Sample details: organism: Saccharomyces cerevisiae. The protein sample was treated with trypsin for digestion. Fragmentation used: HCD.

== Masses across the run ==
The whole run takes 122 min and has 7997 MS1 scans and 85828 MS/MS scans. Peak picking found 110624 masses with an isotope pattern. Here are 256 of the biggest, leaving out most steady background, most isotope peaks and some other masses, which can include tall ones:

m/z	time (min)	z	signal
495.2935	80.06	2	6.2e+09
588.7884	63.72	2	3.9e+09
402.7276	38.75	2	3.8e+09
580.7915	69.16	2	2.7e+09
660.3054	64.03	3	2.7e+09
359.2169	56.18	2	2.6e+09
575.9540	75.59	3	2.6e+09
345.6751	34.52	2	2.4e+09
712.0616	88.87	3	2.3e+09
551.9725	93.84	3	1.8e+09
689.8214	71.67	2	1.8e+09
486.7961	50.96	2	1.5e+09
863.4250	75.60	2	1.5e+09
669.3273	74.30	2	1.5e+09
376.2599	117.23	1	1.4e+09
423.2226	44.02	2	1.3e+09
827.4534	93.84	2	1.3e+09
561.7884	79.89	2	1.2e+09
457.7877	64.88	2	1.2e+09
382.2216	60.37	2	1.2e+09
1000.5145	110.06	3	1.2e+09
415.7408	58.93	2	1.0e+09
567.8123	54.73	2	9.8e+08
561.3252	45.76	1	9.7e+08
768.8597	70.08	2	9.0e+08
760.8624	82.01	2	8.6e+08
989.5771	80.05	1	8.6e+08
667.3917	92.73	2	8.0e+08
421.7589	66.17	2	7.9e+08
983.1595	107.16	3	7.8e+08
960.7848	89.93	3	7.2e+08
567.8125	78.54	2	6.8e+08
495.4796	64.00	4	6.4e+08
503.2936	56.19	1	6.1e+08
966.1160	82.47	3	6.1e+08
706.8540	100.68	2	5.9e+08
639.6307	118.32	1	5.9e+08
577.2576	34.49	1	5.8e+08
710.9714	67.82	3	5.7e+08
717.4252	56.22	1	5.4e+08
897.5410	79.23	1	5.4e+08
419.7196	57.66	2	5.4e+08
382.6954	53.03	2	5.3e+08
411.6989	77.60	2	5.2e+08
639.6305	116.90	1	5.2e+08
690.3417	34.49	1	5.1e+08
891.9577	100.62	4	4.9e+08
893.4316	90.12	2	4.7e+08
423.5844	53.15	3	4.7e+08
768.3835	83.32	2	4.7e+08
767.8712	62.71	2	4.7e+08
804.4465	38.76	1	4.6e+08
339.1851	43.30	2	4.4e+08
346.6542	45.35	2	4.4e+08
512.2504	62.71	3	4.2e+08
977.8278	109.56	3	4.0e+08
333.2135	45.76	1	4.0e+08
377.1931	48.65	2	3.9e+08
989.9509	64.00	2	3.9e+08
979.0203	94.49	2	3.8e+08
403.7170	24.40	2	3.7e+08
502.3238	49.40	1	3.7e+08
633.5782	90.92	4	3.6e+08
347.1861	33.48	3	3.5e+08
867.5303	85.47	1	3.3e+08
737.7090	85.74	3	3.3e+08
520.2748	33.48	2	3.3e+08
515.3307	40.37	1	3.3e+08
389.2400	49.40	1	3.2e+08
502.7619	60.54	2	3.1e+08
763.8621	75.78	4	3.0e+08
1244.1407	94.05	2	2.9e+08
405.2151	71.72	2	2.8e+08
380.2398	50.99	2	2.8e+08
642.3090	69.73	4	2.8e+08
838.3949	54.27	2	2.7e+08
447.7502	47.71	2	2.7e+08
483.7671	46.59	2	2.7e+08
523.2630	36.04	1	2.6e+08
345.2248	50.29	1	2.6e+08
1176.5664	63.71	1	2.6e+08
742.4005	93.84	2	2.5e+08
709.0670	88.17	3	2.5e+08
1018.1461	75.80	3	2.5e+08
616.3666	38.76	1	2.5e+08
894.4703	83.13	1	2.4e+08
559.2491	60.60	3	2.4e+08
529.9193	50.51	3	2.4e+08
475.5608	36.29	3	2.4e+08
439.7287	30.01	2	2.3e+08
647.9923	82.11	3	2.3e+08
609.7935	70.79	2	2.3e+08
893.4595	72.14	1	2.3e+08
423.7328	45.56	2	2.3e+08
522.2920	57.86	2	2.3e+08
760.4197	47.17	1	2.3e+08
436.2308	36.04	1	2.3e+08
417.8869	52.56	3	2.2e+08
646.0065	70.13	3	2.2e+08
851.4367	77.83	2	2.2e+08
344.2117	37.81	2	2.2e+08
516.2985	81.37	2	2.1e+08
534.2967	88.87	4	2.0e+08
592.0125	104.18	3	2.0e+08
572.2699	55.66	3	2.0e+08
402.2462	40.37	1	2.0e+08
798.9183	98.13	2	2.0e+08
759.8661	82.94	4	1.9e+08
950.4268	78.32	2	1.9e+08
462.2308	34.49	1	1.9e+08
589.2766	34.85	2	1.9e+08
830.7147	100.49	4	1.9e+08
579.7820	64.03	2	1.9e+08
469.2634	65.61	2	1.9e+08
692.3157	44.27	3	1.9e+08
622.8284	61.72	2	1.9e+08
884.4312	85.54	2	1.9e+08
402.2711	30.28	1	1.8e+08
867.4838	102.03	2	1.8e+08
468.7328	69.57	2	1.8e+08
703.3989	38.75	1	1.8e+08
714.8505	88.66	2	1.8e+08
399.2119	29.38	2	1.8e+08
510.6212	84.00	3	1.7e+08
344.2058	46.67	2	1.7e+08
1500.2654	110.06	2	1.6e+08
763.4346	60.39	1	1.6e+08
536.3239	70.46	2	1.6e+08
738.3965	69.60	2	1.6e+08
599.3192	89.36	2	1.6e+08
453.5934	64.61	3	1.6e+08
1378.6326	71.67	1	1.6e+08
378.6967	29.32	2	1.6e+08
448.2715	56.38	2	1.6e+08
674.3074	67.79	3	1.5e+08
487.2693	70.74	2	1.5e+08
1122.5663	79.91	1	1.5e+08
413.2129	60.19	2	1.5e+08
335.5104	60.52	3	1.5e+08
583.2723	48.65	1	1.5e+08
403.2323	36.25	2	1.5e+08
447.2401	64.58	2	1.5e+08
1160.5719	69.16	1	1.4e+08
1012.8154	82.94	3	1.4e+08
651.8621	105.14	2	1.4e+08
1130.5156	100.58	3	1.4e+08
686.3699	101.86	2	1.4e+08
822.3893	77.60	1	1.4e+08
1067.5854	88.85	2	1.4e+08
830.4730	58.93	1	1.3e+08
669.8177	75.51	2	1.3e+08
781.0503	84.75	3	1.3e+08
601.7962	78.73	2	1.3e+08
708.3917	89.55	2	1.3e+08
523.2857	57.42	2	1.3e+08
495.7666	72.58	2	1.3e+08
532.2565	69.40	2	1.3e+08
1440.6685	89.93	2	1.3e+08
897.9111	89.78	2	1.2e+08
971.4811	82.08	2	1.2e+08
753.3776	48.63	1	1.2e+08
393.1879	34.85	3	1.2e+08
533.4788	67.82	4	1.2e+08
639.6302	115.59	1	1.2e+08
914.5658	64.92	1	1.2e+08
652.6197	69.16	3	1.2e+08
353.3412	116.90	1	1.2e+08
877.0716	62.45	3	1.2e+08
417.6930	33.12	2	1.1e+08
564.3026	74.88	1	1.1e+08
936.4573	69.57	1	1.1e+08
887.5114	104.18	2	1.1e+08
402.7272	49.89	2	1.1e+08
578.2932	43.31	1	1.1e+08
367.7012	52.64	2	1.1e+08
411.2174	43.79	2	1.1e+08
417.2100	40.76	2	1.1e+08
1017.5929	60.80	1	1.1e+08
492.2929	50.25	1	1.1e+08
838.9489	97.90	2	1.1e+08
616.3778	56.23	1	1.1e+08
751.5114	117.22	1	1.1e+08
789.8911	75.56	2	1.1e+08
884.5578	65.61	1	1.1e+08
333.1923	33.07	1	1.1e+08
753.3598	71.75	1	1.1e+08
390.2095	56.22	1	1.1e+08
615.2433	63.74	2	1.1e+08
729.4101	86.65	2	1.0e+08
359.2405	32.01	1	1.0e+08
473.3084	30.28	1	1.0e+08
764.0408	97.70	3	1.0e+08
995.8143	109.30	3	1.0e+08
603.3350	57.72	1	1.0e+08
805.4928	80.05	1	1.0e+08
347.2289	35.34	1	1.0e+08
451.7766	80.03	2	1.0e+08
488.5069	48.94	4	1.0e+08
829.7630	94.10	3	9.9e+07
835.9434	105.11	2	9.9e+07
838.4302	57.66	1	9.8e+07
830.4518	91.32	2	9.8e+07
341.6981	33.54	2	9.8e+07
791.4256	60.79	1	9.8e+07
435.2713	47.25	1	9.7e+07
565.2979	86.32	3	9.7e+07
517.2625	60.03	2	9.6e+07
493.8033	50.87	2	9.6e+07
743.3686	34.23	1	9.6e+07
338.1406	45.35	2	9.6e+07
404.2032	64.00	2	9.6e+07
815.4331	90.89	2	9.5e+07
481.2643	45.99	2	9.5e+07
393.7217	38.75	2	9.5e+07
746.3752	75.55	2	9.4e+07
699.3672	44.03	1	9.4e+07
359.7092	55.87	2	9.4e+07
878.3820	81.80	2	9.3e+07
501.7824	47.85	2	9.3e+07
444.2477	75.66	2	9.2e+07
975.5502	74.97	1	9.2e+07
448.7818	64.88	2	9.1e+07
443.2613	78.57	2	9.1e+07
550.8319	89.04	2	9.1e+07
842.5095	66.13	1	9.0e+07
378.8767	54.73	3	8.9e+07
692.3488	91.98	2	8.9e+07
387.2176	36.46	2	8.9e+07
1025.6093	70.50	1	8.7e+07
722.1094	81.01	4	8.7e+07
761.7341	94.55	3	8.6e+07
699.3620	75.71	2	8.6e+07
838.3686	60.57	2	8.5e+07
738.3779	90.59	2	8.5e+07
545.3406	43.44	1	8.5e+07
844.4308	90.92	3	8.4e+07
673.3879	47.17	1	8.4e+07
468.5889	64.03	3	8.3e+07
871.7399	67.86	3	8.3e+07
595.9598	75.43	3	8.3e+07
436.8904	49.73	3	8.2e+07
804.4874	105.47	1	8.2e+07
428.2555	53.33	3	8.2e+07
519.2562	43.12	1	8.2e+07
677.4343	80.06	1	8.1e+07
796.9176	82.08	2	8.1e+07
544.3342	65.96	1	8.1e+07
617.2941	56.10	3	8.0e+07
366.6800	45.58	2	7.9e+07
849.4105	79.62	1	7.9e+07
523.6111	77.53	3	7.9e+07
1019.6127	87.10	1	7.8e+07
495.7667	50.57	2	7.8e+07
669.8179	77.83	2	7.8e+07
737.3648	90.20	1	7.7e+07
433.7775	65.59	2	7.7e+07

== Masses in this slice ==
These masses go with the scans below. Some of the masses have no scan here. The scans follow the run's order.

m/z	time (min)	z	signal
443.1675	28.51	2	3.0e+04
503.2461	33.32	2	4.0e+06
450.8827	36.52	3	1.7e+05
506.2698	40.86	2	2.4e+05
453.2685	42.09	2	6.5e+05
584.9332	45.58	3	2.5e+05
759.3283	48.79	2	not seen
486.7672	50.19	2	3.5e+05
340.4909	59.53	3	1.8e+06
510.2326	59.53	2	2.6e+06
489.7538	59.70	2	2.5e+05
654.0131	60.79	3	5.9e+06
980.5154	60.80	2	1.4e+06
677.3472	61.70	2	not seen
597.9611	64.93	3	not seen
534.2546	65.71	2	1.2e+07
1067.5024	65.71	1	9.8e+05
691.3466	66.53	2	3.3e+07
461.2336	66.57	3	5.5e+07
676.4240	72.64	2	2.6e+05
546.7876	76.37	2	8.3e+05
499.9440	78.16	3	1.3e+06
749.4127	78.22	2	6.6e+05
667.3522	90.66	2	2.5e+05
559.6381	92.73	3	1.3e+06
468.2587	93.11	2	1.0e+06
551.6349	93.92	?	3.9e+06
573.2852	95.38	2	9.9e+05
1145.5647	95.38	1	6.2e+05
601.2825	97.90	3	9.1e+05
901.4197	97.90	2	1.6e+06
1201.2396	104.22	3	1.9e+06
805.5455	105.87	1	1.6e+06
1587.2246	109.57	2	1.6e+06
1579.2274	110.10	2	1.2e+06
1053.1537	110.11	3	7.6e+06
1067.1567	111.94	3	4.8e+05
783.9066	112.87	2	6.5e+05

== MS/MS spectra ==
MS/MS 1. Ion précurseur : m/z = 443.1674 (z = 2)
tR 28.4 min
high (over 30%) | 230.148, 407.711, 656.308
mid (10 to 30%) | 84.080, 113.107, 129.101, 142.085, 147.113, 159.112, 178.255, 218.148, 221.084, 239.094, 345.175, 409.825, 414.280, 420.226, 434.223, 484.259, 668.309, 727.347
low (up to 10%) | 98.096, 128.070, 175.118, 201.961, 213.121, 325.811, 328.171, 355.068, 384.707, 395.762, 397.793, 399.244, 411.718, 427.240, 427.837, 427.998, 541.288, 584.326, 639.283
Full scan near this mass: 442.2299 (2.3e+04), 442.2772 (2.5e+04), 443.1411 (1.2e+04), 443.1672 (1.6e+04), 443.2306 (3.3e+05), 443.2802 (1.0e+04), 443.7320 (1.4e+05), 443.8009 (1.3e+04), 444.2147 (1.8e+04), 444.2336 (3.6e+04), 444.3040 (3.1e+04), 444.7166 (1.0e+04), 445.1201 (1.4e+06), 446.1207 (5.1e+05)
Leading candidate: no confident match

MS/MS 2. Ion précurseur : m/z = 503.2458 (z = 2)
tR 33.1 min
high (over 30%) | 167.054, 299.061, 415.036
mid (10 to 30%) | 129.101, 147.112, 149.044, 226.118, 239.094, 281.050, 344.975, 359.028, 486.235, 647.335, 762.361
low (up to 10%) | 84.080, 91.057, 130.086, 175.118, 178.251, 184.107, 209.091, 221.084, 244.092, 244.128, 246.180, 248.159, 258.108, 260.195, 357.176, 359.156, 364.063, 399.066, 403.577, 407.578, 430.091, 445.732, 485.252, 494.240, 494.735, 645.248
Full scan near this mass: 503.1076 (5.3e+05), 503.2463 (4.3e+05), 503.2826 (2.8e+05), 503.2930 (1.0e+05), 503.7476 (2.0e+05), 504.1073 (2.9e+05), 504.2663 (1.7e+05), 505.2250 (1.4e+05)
Leading candidate: DKDGNDITK
Confidence in the match: near certain
Next best: none in contention
Explained peaks:
- 762.361: y7
- 129.101: y1-H2O
- 226.118: b2-H2O
- 147.112: y1
- 647.335: y6
- 445.732: y8++
- 248.159: y2
- 494.735: precursor-NH3++
- 494.240: precursor-H2O++
- 244.128: b2
- 645.248: b6
- 130.086: y1-NH3
- 84.080: imm(K-NH3)
- 359.156: b3

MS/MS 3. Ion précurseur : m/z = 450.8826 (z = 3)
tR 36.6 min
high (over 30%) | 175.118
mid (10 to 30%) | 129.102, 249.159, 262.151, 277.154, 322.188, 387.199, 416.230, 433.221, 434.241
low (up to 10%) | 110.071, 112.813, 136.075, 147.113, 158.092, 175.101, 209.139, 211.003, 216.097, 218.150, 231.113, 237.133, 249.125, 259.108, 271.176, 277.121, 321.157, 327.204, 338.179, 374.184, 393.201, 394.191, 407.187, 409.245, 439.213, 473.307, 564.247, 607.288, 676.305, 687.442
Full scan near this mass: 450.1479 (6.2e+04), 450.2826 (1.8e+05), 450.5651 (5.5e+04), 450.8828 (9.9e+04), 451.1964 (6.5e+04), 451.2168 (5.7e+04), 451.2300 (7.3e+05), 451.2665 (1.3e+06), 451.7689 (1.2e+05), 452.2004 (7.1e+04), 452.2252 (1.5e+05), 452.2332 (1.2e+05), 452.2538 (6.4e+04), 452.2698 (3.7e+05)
Leading candidate: HVAMVHNNADSR
Confidence in the match: near certain
Next best: none in contention
Explained peaks:
- 175.118: y1
- 262.151: y2
- 158.092: y1-NH3
- 110.071: imm(H)
- 209.139: a2
- 216.097: y4-NH3++
- 338.179: b6++
- 439.213: b4
- 676.305: y6
- 607.288: y11++
- 237.133: b2
- 407.187: y7++

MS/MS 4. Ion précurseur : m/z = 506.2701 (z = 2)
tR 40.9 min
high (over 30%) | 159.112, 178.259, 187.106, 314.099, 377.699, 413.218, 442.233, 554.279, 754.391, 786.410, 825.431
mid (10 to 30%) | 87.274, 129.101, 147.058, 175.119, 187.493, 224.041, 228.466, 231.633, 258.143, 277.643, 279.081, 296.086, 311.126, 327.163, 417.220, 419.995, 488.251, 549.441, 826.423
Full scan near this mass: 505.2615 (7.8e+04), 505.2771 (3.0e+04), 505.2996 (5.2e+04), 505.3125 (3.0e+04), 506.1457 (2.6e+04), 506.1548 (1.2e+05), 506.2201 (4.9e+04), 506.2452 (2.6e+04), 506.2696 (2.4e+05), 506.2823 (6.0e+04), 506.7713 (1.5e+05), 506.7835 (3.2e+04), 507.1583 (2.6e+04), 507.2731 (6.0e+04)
Leading candidate: SVASIHNQR
Confidence in the match: near certain
Next best: none in contention
Explained peaks:
- 159.112: a2
- 825.431: y7
- 554.279: y4
- 187.106: b2
- 413.218: y7++
- 754.391: y6
- 377.699: y6++
- 258.143: b3
- 175.119: y1
- 417.220: y3
- 277.643: y4++
- 327.163: b4-H2O

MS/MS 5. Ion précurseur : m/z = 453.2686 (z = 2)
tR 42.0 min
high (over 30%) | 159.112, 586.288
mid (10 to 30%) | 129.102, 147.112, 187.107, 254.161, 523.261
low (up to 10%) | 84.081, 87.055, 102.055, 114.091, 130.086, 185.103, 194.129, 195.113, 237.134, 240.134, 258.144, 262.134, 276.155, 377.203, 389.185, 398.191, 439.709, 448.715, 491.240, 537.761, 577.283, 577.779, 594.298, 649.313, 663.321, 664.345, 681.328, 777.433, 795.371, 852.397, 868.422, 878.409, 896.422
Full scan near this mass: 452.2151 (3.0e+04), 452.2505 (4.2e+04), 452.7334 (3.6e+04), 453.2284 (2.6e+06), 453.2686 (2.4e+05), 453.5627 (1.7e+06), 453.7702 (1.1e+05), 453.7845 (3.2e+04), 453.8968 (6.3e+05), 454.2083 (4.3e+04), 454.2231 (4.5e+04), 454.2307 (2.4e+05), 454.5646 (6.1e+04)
Leading candidate: KLTSSEIK
Confidence in the match: likely
Next best: KLTSSIEK, long shot
Explained peaks for the leading candidate:
- 147.112: y1
- 129.102: y1-H2O
- 130.086: y1-NH3
- 84.081: imm(K-NH3)
- 664.345: y6
- 777.433: y7
- 102.055: imm(E)

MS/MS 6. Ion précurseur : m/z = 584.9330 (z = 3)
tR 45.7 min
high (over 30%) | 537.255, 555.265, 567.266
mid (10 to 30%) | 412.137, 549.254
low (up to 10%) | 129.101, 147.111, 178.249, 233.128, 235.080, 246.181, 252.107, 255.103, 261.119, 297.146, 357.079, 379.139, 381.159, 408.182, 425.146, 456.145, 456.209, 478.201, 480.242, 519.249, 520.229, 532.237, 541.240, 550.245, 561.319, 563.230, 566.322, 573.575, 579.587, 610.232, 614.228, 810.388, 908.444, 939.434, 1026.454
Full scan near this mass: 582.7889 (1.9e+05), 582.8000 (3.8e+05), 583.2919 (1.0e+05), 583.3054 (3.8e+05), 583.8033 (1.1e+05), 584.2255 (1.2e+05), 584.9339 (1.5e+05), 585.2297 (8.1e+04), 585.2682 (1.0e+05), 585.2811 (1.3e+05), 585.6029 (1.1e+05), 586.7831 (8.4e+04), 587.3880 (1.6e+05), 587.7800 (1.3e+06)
Leading candidate: NHTSC[+71.0371]ISEDEKYQK
Confidence in the match: very likely
Next best: none in contention
Explained peaks:
- 1026.454: y8
- 939.434: y7
- 252.107: b2
- 810.388: y6
- 614.228: b5
- 147.111: y1
- 129.101: y1-H2O
- 235.080: b2-NH3
- 566.322: y4

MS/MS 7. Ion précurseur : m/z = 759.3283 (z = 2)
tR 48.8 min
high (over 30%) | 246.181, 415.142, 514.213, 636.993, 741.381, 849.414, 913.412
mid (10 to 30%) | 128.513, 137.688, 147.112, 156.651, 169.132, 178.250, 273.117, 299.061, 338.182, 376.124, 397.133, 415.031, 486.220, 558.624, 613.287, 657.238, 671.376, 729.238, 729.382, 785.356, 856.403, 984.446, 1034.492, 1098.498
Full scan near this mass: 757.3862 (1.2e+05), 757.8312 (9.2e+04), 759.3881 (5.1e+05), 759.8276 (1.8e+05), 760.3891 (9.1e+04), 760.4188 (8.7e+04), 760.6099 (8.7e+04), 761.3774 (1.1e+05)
Leading candidate: SANM(+15.99)NAGAM(+15.99)NSVYR
Confidence in the match: near certain
Next best: none in contention
Explained peaks:
- 913.412: y8
- 849.414: y8-CH4SO
- 1034.492: y10-CH4SO
- 984.446: y9
- 1098.498: y10
- 338.182: y2
- 273.117: b3
- 856.403: y7
- 785.356: y6
- 376.124: int. NM(+15.99)N

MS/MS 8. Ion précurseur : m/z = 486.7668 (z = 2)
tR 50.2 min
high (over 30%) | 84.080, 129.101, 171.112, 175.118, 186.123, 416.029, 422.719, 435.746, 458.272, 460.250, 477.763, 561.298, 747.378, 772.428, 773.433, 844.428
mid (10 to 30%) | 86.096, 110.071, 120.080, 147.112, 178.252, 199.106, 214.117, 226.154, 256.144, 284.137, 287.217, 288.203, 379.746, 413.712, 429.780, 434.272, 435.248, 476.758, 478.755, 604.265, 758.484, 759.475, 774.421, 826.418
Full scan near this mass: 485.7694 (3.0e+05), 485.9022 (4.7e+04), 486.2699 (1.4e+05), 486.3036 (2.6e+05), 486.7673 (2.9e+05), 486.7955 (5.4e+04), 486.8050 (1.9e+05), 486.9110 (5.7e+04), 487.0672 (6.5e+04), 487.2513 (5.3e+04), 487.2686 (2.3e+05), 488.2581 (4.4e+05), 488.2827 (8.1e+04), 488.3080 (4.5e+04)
Leading candidate: KPWTPSTR
Confidence in the match: near certain
Next best: none in contention
Explained peaks:
- 844.428: y7
- 422.719: y7++
- 561.298: y5
- 747.378: y6
- 84.080: imm(K-NH3)
- 477.763: precursor-H2O++
- 460.250: y4
- 175.118: y1
- 226.154: b2
- 413.712: y7-H2O++
- 826.418: y7-H2O

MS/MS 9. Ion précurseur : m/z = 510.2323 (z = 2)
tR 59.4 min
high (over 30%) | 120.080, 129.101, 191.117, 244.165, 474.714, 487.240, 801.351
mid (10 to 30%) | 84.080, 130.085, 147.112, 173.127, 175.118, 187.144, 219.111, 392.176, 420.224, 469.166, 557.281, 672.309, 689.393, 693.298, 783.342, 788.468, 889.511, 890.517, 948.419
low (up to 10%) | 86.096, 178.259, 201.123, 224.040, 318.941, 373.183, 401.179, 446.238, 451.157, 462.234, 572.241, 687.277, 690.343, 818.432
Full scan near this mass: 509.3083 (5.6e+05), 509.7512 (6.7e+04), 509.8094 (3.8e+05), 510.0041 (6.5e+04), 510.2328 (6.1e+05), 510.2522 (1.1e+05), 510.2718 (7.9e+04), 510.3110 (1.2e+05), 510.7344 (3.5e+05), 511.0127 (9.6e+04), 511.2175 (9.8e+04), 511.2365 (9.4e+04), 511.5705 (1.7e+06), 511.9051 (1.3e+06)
Leading candidate: AFEDHSWK
Confidence in the match: near certain
Next best: none in contention
Explained peaks:
- 191.117: a2
- 801.351: y6
- 129.101: y1-H2O
- 120.080: imm(F)
- 474.714: y7++
- 219.111: b2
- 672.309: y5
- 147.112: y1
- 557.281: y4
- 783.342: y6-H2O
- 420.224: y3
- 84.080: imm(K-NH3)
- 948.419: y7
- 469.166: int. EDHS
- 392.176: y6-H2O++
- 130.085: y1-NH3
- 687.277: b6
- 401.179: y6++

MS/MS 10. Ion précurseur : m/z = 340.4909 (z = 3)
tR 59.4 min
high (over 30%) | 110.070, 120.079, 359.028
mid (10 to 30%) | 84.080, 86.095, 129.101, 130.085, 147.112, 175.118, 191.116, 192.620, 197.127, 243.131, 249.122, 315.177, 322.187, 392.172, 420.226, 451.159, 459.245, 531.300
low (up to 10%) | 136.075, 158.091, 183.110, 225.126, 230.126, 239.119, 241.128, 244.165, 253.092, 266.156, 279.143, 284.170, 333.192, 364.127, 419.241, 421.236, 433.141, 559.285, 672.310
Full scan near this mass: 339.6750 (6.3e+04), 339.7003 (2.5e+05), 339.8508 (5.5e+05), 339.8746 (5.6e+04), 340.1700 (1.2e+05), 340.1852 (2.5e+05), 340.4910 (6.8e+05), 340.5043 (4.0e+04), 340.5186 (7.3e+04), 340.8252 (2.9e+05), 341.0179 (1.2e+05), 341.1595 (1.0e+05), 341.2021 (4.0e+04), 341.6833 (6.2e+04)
Same neutral mass as scan 9, at another charge and at about the same time. Recurring here: that scan's y1, y3 and y5.
Leading candidate: AFEDHSWK
Confidence in the match: near certain
Next best: none in contention
Explained peaks:
- 120.079: imm(F)
- 110.070: imm(H)
- 129.101: y1-H2O
- 84.080: imm(K-NH3)
- 191.116: a2
- 147.112: y1
- 130.085: y1-NH3
- 420.226: y3
- 392.172: y6-H2O++
- 672.310: y5
- 333.192: y2
- 279.143: y4++

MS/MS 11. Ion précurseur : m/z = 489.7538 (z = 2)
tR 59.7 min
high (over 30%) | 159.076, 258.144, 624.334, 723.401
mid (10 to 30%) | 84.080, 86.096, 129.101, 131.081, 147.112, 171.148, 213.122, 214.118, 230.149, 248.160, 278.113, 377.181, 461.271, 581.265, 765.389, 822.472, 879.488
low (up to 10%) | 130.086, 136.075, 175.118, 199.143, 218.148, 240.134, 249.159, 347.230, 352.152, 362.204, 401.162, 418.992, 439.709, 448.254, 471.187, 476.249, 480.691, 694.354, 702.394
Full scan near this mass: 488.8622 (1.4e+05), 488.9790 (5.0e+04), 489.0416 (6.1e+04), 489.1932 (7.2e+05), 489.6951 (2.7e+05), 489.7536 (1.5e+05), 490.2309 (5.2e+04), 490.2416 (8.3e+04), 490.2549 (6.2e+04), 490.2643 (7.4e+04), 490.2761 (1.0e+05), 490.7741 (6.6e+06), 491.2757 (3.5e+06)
Leading candidate: VNALEYNR
Confidence in the match: very likely
Next best: none in contention
Explained peaks:
- 765.389: y6
- 86.096: imm(L/I)
- 214.118: b2
- 581.265: y4
- 175.118: y1
- 136.075: imm(Y)
- 694.354: y5

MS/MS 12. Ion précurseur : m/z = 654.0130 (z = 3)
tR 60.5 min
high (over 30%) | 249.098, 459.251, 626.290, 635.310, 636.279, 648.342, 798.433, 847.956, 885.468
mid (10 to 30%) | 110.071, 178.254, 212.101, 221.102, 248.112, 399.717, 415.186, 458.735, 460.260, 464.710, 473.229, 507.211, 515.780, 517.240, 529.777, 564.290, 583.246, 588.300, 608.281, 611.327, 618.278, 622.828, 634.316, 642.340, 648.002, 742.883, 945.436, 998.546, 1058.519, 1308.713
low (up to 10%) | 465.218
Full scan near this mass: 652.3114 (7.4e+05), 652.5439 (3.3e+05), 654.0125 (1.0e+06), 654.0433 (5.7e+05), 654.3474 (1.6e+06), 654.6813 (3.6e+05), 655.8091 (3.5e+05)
Leading candidate: QHGSNKPNVLSPIEPNTK
Confidence in the match: very likely
Next best: none in contention
Explained peaks:
- 459.251: y4
- 798.433: y7
- 885.468: y8
- 648.342: precursor-NH3+++
- 847.956: y16++
- 249.098: b2-NH3
- 399.717: y7++
- 998.546: y9
- 648.002: precursor-H2O+++
- 473.229: b9-NH3++
- 588.300: y5
- 248.112: b2-H2O
- 529.777: b10-NH3++
- 945.436: b9-NH3
- 611.327: y17+++
- 1308.713: y12
- 110.071: imm(H)
- 1058.519: b10-NH3
- 212.101: int. PN
- 742.883: b14-NH3++

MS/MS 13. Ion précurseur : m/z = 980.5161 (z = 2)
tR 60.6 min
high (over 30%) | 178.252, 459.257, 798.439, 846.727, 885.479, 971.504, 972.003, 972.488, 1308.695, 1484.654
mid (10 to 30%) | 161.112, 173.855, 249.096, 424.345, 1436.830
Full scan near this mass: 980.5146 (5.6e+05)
The same neutral mass as scan 12, in a different charge state and at about the same time. Recurring here: scan 12's y4, y7, y8 and y12.
Leading candidate: QHGSNKPNVLSPIEPNTK
Confidence in the match: very likely
Next best: none in contention
Explained peaks:
- 459.257: y4
- 972.003: precursor-NH3++
- 1308.695: y12
- 971.504: precursor-H2O++
- 798.439: y7
- 885.479: y8
- 1436.830: y13
- 249.096: b2-NH3

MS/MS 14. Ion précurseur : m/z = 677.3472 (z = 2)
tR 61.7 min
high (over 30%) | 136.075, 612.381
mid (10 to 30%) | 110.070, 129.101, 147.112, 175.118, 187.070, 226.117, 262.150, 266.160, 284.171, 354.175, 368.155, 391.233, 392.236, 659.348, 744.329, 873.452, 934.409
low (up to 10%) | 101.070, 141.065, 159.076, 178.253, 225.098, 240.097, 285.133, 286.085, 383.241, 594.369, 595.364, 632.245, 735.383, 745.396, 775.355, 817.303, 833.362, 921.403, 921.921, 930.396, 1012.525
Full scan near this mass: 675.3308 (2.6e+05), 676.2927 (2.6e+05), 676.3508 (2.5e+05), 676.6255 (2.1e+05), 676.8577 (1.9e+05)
Leading candidate: (-17.03)-QQQLQQNQISR
Confidence in the match: very likely
Next best: none in contention
Explained peaks:
- 368.155: b3
- 873.452: y7
- 175.118: y1
- 262.150: y2
- 240.097: b2
- 745.396: y6
- 101.070: imm(Q)

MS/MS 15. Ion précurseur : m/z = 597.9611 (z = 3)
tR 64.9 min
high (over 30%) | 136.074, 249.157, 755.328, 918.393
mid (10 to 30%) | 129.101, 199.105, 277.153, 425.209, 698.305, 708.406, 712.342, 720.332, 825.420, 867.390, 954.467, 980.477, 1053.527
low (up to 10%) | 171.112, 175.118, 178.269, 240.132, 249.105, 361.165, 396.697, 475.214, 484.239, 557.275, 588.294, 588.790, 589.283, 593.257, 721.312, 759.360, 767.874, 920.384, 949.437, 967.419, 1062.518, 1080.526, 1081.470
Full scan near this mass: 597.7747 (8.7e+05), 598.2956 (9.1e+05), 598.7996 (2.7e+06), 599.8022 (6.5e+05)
Leading candidate: EKSEHQVELIC[+71.0371]SYR
Confidence in the match: very likely
Next best: none in contention
Explained peaks:
- 136.074: imm(Y)
- 712.342: y5
- 954.467: y7
- 825.420: y6
- 425.209: y3
- 1053.527: y8
- 588.790: b10-NH3++
- 588.294: b10-H2O++
- 949.437: b8-H2O
- 361.165: b6-H2O++
- 475.214: b8-H2O++
- 721.312: b6-H2O
- 175.118: y1
- 1062.518: b9-H2O
- 1080.526: b9
- 593.257: b5-H2O
- 240.132: b2-H2O
- 767.874: y12++
- 759.360: y12-NH3++

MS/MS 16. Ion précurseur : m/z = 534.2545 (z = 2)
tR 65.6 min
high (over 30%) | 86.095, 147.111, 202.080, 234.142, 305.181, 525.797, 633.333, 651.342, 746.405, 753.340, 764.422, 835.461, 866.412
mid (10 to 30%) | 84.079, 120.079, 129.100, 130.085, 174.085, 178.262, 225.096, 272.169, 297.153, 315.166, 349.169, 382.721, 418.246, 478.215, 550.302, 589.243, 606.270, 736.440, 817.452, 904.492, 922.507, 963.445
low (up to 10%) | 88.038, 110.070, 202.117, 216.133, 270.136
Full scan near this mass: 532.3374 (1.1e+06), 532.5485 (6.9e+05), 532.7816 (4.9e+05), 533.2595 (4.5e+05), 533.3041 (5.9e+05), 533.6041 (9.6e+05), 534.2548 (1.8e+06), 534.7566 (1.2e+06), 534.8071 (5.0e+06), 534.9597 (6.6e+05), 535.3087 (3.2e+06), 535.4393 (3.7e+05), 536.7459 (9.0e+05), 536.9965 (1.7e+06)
Leading candidate: NSLFQEDSK
Confidence in the match: near certain
Next best: none in contention
Explained peaks:
- 753.340: y6
- 234.142: y2
- 866.412: y7
- 86.095: imm(L/I)
- 202.080: b2
- 147.111: y1
- 129.100: y1-H2O
- 606.270: y5
- 174.085: a2
- 478.215: y4
- 315.166: b3
- 589.243: y5-NH3
- 297.153: b3-H2O
- 349.169: y3
- 130.085: y1-NH3
- 120.079: imm(F)
- 84.079: imm(K-NH3)
- 88.038: imm(D)
- 216.133: y2-H2O

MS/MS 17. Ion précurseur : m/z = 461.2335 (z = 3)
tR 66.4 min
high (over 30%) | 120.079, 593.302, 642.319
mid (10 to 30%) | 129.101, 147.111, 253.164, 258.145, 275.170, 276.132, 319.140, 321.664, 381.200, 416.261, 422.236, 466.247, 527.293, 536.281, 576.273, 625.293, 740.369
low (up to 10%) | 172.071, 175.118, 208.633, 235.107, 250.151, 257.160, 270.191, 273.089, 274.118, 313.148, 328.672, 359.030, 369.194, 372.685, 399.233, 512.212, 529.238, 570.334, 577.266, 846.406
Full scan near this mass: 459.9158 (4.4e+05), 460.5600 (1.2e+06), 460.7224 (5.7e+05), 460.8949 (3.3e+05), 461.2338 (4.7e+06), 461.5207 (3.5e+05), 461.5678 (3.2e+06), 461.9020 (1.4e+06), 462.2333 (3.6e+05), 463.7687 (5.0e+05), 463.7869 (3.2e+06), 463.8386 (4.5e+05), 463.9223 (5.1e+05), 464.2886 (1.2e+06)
Leading candidate: IREQDFGNFQK
Confidence in the match: near certain
Next best: none in contention
Explained peaks:
- 642.319: b5
- 593.302: y5
- 120.079: imm(F)
- 625.293: b5-NH3
- 740.369: y6
- 422.236: y3
- 253.164: b2-NH3
- 258.145: y2-NH3
- 527.293: b4
- 319.140: int. FGN
- 536.281: y4
- 276.132: int. FQ
- 129.101: y1-H2O
- 576.273: y5-NH3
- 147.111: y1
- 275.170: y2
- 321.664: b5++
- 257.160: y2-H2O
- 529.238: int. REQD
- 846.406: b7
- 399.233: b3
- 313.148: b5-NH3++
- 270.191: b2
- 172.071: int. GN

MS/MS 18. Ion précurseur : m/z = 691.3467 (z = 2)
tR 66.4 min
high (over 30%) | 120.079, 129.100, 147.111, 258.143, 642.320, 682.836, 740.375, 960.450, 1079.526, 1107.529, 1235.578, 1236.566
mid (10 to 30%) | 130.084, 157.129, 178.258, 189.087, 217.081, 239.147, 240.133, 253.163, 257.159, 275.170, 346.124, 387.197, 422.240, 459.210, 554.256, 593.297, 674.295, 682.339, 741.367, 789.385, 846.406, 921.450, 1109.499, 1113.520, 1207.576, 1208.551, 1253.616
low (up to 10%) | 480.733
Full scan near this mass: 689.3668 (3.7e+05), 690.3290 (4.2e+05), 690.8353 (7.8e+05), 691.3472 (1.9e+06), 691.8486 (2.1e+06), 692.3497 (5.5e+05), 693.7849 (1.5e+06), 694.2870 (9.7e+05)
Same neutral mass as scan 17, at another charge and at about the same time. The peaks in common include scan 17's b5, b7, y1, y2, y3, y5 and y6.
Leading candidate: IREQDFGNFQK
Confidence in the match: near certain
Next best: none in contention
Explained peaks:
- 960.450: b8
- 642.320: b5
- 1107.529: b9
- 682.836: precursor-NH3++
- 1079.526: a9
- 258.143: y2-NH3
- 1235.578: b10
- 120.079: imm(F)
- 147.111: y1
- 740.375: y6
- 129.100: y1-H2O
- 846.406: b7
- 554.256: b9++
- 275.170: y2
- 789.385: b6
- 257.159: y2-H2O
- 1207.576: a10
- 422.240: y3
- 130.084: y1-NH3
- 253.163: b2-NH3
- 593.297: y5
- 682.339: precursor-H2O++
- 480.733: b8++

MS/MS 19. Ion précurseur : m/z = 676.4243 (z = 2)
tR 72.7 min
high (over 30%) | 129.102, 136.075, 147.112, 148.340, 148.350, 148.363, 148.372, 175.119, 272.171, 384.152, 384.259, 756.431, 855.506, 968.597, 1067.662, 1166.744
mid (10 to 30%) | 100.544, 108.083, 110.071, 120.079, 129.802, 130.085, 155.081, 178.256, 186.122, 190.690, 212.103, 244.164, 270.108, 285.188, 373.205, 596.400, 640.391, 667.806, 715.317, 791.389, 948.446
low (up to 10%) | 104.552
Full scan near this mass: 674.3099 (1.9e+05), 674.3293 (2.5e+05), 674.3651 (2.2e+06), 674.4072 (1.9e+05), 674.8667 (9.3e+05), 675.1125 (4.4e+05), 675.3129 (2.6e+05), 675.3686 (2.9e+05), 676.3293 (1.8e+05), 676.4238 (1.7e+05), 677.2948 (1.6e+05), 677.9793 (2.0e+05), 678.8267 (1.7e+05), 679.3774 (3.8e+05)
Leading candidate: GKVVLVQVAVPSR
Confidence in the match: near certain
Next best: none in contention
Explained peaks:
- 756.431: y7
- 968.597: y9
- 855.506: y8
- 175.119: y1
- 1067.662: y10
- 1166.744: y11
- 384.259: b4
- 285.188: b3
- 186.122: b2

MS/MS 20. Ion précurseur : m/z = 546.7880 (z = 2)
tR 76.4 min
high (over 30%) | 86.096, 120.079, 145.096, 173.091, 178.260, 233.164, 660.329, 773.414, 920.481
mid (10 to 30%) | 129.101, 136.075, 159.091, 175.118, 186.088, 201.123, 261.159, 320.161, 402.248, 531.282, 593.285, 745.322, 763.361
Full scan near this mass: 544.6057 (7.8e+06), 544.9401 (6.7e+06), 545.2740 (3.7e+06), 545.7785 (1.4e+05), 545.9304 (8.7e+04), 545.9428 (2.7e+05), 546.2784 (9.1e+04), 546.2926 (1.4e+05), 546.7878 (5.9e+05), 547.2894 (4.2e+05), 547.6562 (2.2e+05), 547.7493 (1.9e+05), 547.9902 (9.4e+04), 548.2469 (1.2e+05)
Leading candidate: TAFLEEVQR
Confidence in the match: near certain
Next best: none in contention
Explained peaks:
- 660.329: y5
- 920.481: y7
- 773.414: y6
- 120.079: imm(F)
- 145.096: a2
- 173.091: b2
- 86.096: imm(L/I)
- 233.164: int. FL-CO
- 531.282: y4
- 320.161: b3
- 175.118: y1
- 402.248: y3
- 261.159: int. FL

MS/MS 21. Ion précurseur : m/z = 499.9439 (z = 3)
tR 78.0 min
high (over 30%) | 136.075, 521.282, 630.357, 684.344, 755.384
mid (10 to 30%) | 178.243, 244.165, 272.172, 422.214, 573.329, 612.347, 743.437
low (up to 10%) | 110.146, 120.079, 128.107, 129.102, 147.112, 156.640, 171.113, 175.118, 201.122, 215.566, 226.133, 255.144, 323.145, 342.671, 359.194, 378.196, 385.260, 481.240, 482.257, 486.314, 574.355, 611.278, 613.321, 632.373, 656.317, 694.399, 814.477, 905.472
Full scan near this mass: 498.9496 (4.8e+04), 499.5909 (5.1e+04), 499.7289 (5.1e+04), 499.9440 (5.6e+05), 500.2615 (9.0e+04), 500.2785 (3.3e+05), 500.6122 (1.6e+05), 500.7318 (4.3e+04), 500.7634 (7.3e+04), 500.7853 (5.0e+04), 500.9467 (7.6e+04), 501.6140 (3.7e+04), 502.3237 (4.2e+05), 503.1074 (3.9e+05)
Leading candidate: HNAVVYAIGSTIPR
Confidence in the match: near certain
Next best: none in contention
Explained peaks:
- 630.357: y6
- 755.384: b7
- 521.282: b5
- 136.075: imm(Y)
- 684.344: b6
- 573.329: y5
- 743.437: y7
- 422.214: b4
- 612.347: y6-H2O
- 272.172: y2
- 814.477: y8
- 255.144: y2-NH3
- 323.145: b3
- 342.671: b6++
- 175.118: y1
- 378.196: b7++
- 613.321: y6-NH3
- 359.194: int. IGST
- 171.113: int. AV
- 385.260: y3

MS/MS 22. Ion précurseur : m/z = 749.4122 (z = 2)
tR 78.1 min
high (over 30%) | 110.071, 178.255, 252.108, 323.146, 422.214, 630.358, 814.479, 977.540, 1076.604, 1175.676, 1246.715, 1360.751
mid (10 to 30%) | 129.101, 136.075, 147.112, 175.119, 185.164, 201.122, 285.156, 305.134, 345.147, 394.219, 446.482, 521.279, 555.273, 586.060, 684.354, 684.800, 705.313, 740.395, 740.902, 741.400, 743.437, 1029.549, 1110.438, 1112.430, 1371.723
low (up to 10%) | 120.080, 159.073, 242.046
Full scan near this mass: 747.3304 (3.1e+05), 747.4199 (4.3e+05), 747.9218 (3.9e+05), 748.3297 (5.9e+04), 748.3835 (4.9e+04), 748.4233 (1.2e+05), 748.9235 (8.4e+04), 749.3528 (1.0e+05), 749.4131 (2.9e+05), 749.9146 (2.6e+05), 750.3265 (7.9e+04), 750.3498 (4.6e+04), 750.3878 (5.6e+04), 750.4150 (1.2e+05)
The same neutral mass as scan 21, at another charge and at about the same time. Recurring here: that scan's b3, b4, b5, b6, y1, y6, y7 and y8.
Leading candidate: HNAVVYAIGSTIPR
Confidence in the match: near certain
Next best: none in contention
Explained peaks:
- 1076.604: y10
- 252.108: b2
- 977.540: y9
- 1246.715: y12
- 422.214: b4
- 1360.751: y13
- 110.071: imm(H)
- 323.146: b3
- 814.479: y8
- 1175.676: y11
- 630.358: y6
- 521.279: b5
- 305.134: b3-H2O
- 741.400: precursor-NH3++ 13C
- 740.902: precursor-NH3++
- 740.395: precursor-H2O++
- 136.075: imm(Y)
- 175.119: y1
- 285.156: int. NAV
- 743.437: y7
- 394.219: a4
- 684.354: b6

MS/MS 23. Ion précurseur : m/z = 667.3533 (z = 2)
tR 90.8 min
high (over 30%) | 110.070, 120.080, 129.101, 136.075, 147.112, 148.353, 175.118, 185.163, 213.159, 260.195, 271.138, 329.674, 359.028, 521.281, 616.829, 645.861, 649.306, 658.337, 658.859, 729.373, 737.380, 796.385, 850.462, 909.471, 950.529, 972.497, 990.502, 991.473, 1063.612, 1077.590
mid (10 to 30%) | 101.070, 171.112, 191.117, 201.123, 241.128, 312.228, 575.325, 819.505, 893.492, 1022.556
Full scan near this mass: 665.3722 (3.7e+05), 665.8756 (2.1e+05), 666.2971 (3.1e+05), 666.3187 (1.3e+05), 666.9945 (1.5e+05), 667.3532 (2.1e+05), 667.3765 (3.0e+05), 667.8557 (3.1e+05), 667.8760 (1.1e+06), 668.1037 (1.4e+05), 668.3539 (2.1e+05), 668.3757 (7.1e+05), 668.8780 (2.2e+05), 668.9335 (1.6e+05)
Leading candidate: TPN(+0.98)GLIFTNDLK
Confidence in the match: likely
Next best: none in contention
Explained peaks:
- 658.337: precursor-H2O++
- 616.829: y11++
- 129.101: y1-H2O
- 120.080: imm(F)
- 260.195: y2
- 737.380: y6
- 850.462: y7
- 147.112: y1
- 171.112: a2

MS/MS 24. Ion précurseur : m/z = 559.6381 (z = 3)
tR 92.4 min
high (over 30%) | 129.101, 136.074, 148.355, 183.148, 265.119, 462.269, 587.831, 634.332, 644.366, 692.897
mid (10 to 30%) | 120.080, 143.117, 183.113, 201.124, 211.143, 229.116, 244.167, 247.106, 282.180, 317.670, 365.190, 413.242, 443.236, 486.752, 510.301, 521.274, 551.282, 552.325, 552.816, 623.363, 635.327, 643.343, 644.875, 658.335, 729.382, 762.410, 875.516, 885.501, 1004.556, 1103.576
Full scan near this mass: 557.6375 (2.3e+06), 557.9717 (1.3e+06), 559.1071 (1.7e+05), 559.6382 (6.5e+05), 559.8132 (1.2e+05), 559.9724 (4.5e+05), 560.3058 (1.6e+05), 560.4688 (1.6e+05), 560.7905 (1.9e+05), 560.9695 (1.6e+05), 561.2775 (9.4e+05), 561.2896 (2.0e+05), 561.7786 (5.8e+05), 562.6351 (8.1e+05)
Leading candidate: EYPLAVELKPFTNR
Confidence in the match: near certain
Next best: none in contention
Explained peaks:
- 634.332: y5
- 692.897: y12++
- 587.831: y10++
- 265.119: a2
- 462.269: y12+++
- 136.074: imm(Y)
- 183.148: int. PL-CO
- 644.366: y11++
- 120.080: imm(F)
- 282.180: int. PLA
- 875.516: y7
- 317.670: y5++
- 552.325: y9++
- 1004.556: y8
- 211.143: int. PL
- 413.242: int. LAVE

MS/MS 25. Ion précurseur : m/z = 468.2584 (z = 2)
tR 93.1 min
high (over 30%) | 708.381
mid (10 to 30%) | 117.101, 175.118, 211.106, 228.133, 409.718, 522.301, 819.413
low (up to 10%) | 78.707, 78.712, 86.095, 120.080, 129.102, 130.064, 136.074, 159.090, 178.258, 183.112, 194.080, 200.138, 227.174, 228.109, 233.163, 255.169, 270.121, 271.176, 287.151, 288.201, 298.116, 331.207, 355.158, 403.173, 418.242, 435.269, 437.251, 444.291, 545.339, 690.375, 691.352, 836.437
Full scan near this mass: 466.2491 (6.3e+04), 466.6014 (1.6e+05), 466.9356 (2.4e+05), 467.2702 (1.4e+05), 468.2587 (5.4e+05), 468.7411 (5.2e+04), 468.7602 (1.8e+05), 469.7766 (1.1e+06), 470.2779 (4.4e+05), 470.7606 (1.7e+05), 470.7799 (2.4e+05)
Leading candidate: VQWSFLR
Confidence in the match: near certain
Next best: none in contention
Explained peaks:
- 708.381: y5
- 522.301: y4
- 228.133: b2
- 211.106: b2-NH3
- 409.718: y6-H2O++
- 819.413: y6-NH3
- 175.118: y1
- 836.437: y6
- 86.095: imm(L/I)
- 120.080: imm(F)
- 288.201: y2
- 435.269: y3
- 159.090: imm(W)
- 691.352: y5-NH3
- 200.138: a2
- 690.375: y5-H2O
- 418.242: y3-NH3
- 271.176: y2-NH3

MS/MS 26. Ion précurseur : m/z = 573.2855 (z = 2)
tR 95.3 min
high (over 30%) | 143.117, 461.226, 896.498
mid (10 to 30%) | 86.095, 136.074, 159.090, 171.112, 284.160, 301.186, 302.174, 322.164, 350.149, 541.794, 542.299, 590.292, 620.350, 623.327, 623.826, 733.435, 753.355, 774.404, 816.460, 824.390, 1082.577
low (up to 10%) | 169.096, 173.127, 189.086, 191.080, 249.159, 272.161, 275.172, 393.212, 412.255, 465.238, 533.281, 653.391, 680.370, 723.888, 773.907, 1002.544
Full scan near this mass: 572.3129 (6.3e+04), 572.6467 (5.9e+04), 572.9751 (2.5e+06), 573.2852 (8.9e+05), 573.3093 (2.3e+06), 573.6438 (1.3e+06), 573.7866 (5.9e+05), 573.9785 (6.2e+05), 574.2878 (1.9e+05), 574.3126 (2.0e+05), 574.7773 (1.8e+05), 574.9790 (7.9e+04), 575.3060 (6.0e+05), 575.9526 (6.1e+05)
Leading candidate: (-17.03)-QLPAYWEQK
Confidence in the match: near certain
Next best: none in contention
Explained peaks:
- 461.226: y7++
- 753.355: y5
- 136.074: imm(Y)
- 590.292: y4
- 86.095: imm(L/I)
- 824.390: y6
- 159.090: imm(W)
- 393.212: b4
- 275.172: y2

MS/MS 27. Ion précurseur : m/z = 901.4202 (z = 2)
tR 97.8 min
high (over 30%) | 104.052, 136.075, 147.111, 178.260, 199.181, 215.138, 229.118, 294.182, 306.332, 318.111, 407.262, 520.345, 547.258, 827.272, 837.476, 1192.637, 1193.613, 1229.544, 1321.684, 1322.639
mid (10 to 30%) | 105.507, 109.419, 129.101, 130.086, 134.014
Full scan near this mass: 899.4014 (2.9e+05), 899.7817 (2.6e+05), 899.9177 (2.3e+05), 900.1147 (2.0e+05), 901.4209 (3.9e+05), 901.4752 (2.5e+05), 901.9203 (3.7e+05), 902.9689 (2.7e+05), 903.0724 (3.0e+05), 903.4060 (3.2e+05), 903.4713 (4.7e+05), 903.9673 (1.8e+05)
Leading candidate: ADMYENDDTNLILFK
Confidence in the match: near certain
Next best: none in contention
Explained peaks:
- 1192.637: y10
- 407.262: y3
- 136.075: imm(Y)
- 318.111: b3
- 147.111: y1
- 294.182: y2
- 1321.684: y11
- 520.345: y4
- 104.052: imm(M)
- 130.086: y1-NH3
- 129.101: y1-H2O

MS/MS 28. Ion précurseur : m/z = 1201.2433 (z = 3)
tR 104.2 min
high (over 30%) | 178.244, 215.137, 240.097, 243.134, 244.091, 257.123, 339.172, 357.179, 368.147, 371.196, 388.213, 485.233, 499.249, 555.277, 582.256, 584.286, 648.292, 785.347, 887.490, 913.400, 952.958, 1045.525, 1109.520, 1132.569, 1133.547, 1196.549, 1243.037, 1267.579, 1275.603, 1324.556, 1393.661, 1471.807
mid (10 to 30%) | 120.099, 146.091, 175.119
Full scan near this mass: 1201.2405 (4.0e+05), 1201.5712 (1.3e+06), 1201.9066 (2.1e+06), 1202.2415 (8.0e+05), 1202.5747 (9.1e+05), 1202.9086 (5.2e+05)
Leading candidate: LEQQVNELVNSINSEYGNLNFSPVQHYYM(+15.99)R
Confidence in the match: toss-up
Next best: none in contention
Explained peaks:
- 1109.520: y8
- 1045.525: y8-CH4SO
- 371.196: b3
- 584.286: y4-CH4SO
- 243.134: b2
- 1196.549: y9
- 785.347: y5
- 215.137: a2
- 485.233: int. EQQV
- 1393.661: y11-CH4SO
- 952.958: y15++
- 357.179: int. NEL
- 648.292: y4
- 913.400: y6
- 499.249: b4
- 175.119: y1

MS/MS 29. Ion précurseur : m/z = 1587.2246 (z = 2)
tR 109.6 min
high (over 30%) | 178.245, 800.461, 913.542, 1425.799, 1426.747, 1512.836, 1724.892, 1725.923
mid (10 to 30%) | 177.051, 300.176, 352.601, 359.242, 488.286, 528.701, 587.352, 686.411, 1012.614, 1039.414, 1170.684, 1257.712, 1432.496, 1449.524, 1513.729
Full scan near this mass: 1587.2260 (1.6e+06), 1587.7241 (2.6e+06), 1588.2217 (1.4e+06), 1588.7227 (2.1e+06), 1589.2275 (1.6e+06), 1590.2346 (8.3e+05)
Leading candidate: SC[+71.0371]DM[+15.9949]GESFLDNYPDSPASSAVLNVVEALR
Confidence in the match: very likely
Next best: none in contention
Explained peaks:
- 1724.892: y17
- 913.542: y8
- 1425.799: y14
- 800.461: y7
- 1512.836: y15
- 1012.614: y9
- 359.242: y3
- 587.352: y5
- 1257.712: y12
- 1449.524: b12
- 686.411: y6
- 1170.684: y11
- 1432.496: b12-NH3
- 488.286: y4

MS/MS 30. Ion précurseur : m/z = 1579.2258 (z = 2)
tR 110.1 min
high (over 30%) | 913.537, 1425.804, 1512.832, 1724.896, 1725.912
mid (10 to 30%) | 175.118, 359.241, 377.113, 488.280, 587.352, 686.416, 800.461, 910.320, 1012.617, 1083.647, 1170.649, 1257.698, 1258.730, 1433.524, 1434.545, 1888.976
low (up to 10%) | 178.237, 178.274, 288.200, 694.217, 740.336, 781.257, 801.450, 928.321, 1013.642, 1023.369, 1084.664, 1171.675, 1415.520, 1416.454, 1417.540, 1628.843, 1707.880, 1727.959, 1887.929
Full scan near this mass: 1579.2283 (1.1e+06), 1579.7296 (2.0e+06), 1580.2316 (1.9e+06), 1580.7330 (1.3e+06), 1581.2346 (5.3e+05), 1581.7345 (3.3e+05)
Compared with scan 29, the neutral mass is about 16.00 Da lighter. The peaks in common include that scan's y6, y7, y8, y9, y12, y14, y15 and y17. Moved by the same mass: scan 29's b12 to 1433.524.
Leading candidate: SC[+71.0371]DMGESFLDNYPDSPASSAVLNVVEALR
Confidence in the match: very likely
Next best: none in contention
Explained peaks:
- 1725.912: y17 13C
- 1724.896: y17
- 913.537: y8
- 1425.804: y14
- 1512.832: y15
- 800.461: y7
- 587.352: y5
- 1257.698: y12
- 488.280: y4
- 1012.617: y9
- 359.241: y3
- 1433.524: b12
- 1083.647: y10
- 175.118: y1
- 686.416: y6
- 377.113: b3
- 910.320: b8-H2O
- 781.257: b7
- 694.217: b6
- 1415.520: b12-H2O
- 288.200: y2
- 928.321: b8
- 1707.880: y17-NH3

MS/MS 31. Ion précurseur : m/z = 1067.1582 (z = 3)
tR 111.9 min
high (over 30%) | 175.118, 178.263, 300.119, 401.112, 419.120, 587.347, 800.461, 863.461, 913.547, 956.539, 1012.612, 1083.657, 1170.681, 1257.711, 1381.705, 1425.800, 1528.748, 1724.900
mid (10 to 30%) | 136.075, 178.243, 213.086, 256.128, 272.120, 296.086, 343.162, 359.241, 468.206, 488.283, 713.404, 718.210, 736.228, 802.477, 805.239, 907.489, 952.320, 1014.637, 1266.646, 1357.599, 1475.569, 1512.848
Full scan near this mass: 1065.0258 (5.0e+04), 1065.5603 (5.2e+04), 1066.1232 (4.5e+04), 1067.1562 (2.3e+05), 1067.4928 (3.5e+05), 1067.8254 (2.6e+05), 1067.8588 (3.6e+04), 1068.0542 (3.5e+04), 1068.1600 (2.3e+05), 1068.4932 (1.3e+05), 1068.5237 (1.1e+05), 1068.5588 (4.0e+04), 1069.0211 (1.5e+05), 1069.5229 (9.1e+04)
Leading candidate: [+42.0106]-SC[+71.0371]DMGESFLDNYPDSPASSAVLNVVEALR
Confidence in the match: long shot
Next best: none in contention
Explained peaks:
- 913.547: y8
- 800.461: y7
- 1012.612: y9
- 1425.800: y14
- 1724.900: y17
- 1257.711: y12
- 1170.681: y11
- 587.347: y5
- 1083.657: y10
- 175.118: y1
- 300.119: int. PDS
- 401.112: b3-H2O
- 419.120: b3
- 736.228: b6
- 805.239: b7-H2O
- 1512.848: y15
- 359.241: y3
- 713.404: y14++
- 136.075: imm(Y)
- 468.206: int. PDSPA
- 488.283: y4
- 213.086: int. PD
- 256.128: int. SPA
- 952.320: b8-H2O
- 343.162: int. LDN
- 718.210: b6-H2O

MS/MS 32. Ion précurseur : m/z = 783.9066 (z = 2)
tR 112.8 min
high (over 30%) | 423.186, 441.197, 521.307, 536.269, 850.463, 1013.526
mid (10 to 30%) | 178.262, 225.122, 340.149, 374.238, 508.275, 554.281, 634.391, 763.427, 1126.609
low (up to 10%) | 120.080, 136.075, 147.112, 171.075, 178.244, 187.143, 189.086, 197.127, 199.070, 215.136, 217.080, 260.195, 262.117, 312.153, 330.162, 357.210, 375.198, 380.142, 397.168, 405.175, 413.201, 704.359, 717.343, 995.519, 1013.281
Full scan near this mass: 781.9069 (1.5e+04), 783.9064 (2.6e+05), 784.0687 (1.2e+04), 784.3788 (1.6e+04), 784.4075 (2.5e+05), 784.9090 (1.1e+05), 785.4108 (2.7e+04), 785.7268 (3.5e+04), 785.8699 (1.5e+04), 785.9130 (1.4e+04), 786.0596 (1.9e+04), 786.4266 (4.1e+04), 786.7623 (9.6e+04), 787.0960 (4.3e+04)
Leading candidate: (-17.03)-QLDTLYSEIFNLK
Confidence in the match: near certain
Next best: none in contention
Explained peaks:
- 1013.526: y8
- 441.197: b4
- 423.186: b4-H2O
- 850.463: y7
- 536.269: b5-H2O
- 521.307: y4
- 554.281: b5
- 374.238: y3
- 634.391: y5
- 1126.609: y9
- 225.122: b2
- 340.149: b3
- 763.427: y6
- 189.086: int. DT-CO
- 197.127: a2
- 217.080: int. DT
- 413.201: a4
- 717.343: b6
- 199.070: int. DT-H2O
- 147.112: y1
- 260.195: y2
- 357.210: y3-NH3
- 995.519: y8-H2O
- 380.142: int. YSE
- 375.198: int. IFN
- 262.117: int. FN
- 312.153: a3
- 120.080: imm(F)
- 187.143: int. TL-CO
- 136.075: imm(Y)
- 215.136: int. TL
- 330.162: int. LDT

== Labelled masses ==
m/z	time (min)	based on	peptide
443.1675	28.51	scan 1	unassigned
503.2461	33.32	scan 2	DKDGNDITK
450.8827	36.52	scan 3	HVAMVHNNADSR
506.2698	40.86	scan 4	SVASIHNQR
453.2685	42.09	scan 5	KLTSSEIK (uncertain)
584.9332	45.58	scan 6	NHTSC[+71.0371]ISEDEKYQK
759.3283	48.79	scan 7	SANM(+15.99)NAGAM(+15.99)NSVYR
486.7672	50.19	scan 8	KPWTPSTR
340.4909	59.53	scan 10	AFEDHSWK
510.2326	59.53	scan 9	AFEDHSWK
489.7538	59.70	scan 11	VNALEYNR
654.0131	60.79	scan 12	QHGSNKPNVLSPIEPNTK
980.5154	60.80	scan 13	QHGSNKPNVLSPIEPNTK
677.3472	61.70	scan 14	(-17.03)-QQQLQQNQISR
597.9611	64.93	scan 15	EKSEHQVELIC[+71.0371]SYR
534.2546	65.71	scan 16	NSLFQEDSK
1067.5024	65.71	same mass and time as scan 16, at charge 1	NSLFQEDSK
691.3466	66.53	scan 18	IREQDFGNFQK
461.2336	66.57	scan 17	IREQDFGNFQK
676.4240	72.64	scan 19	GKVVLVQVAVPSR
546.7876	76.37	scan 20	TAFLEEVQR
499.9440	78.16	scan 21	HNAVVYAIGSTIPR
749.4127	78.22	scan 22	HNAVVYAIGSTIPR
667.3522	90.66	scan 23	TPN(+0.98)GLIFTNDLK (uncertain)
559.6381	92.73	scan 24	EYPLAVELKPFTNR
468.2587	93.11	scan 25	VQWSFLR
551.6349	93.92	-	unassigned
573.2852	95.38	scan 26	(-17.03)-QLPAYWEQK
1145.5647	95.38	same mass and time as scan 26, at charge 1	(-17.03)-QLPAYWEQK
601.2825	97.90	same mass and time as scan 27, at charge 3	ADMYENDDTNLILFK
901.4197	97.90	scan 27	ADMYENDDTNLILFK
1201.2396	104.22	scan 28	LEQQVNELVNSINSEYGNLNFSPVQHYYM(+15.99)R (only a guess)
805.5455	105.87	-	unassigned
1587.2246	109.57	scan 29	SC[+71.0371]DM[+15.9949]GESFLDNYPDSPASSAVLNVVEALR
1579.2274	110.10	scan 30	SC[+71.0371]DMGESFLDNYPDSPASSAVLNVVEALR
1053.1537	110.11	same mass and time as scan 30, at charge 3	SC[+71.0371]DMGESFLDNYPDSPASSAVLNVVEALR
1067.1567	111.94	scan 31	[+42.0106]-SC[+71.0371]DMGESFLDNYPDSPASSAVLNVVEALR (only a guess)
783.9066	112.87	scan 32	(-17.03)-QLDTLYSEIFNLK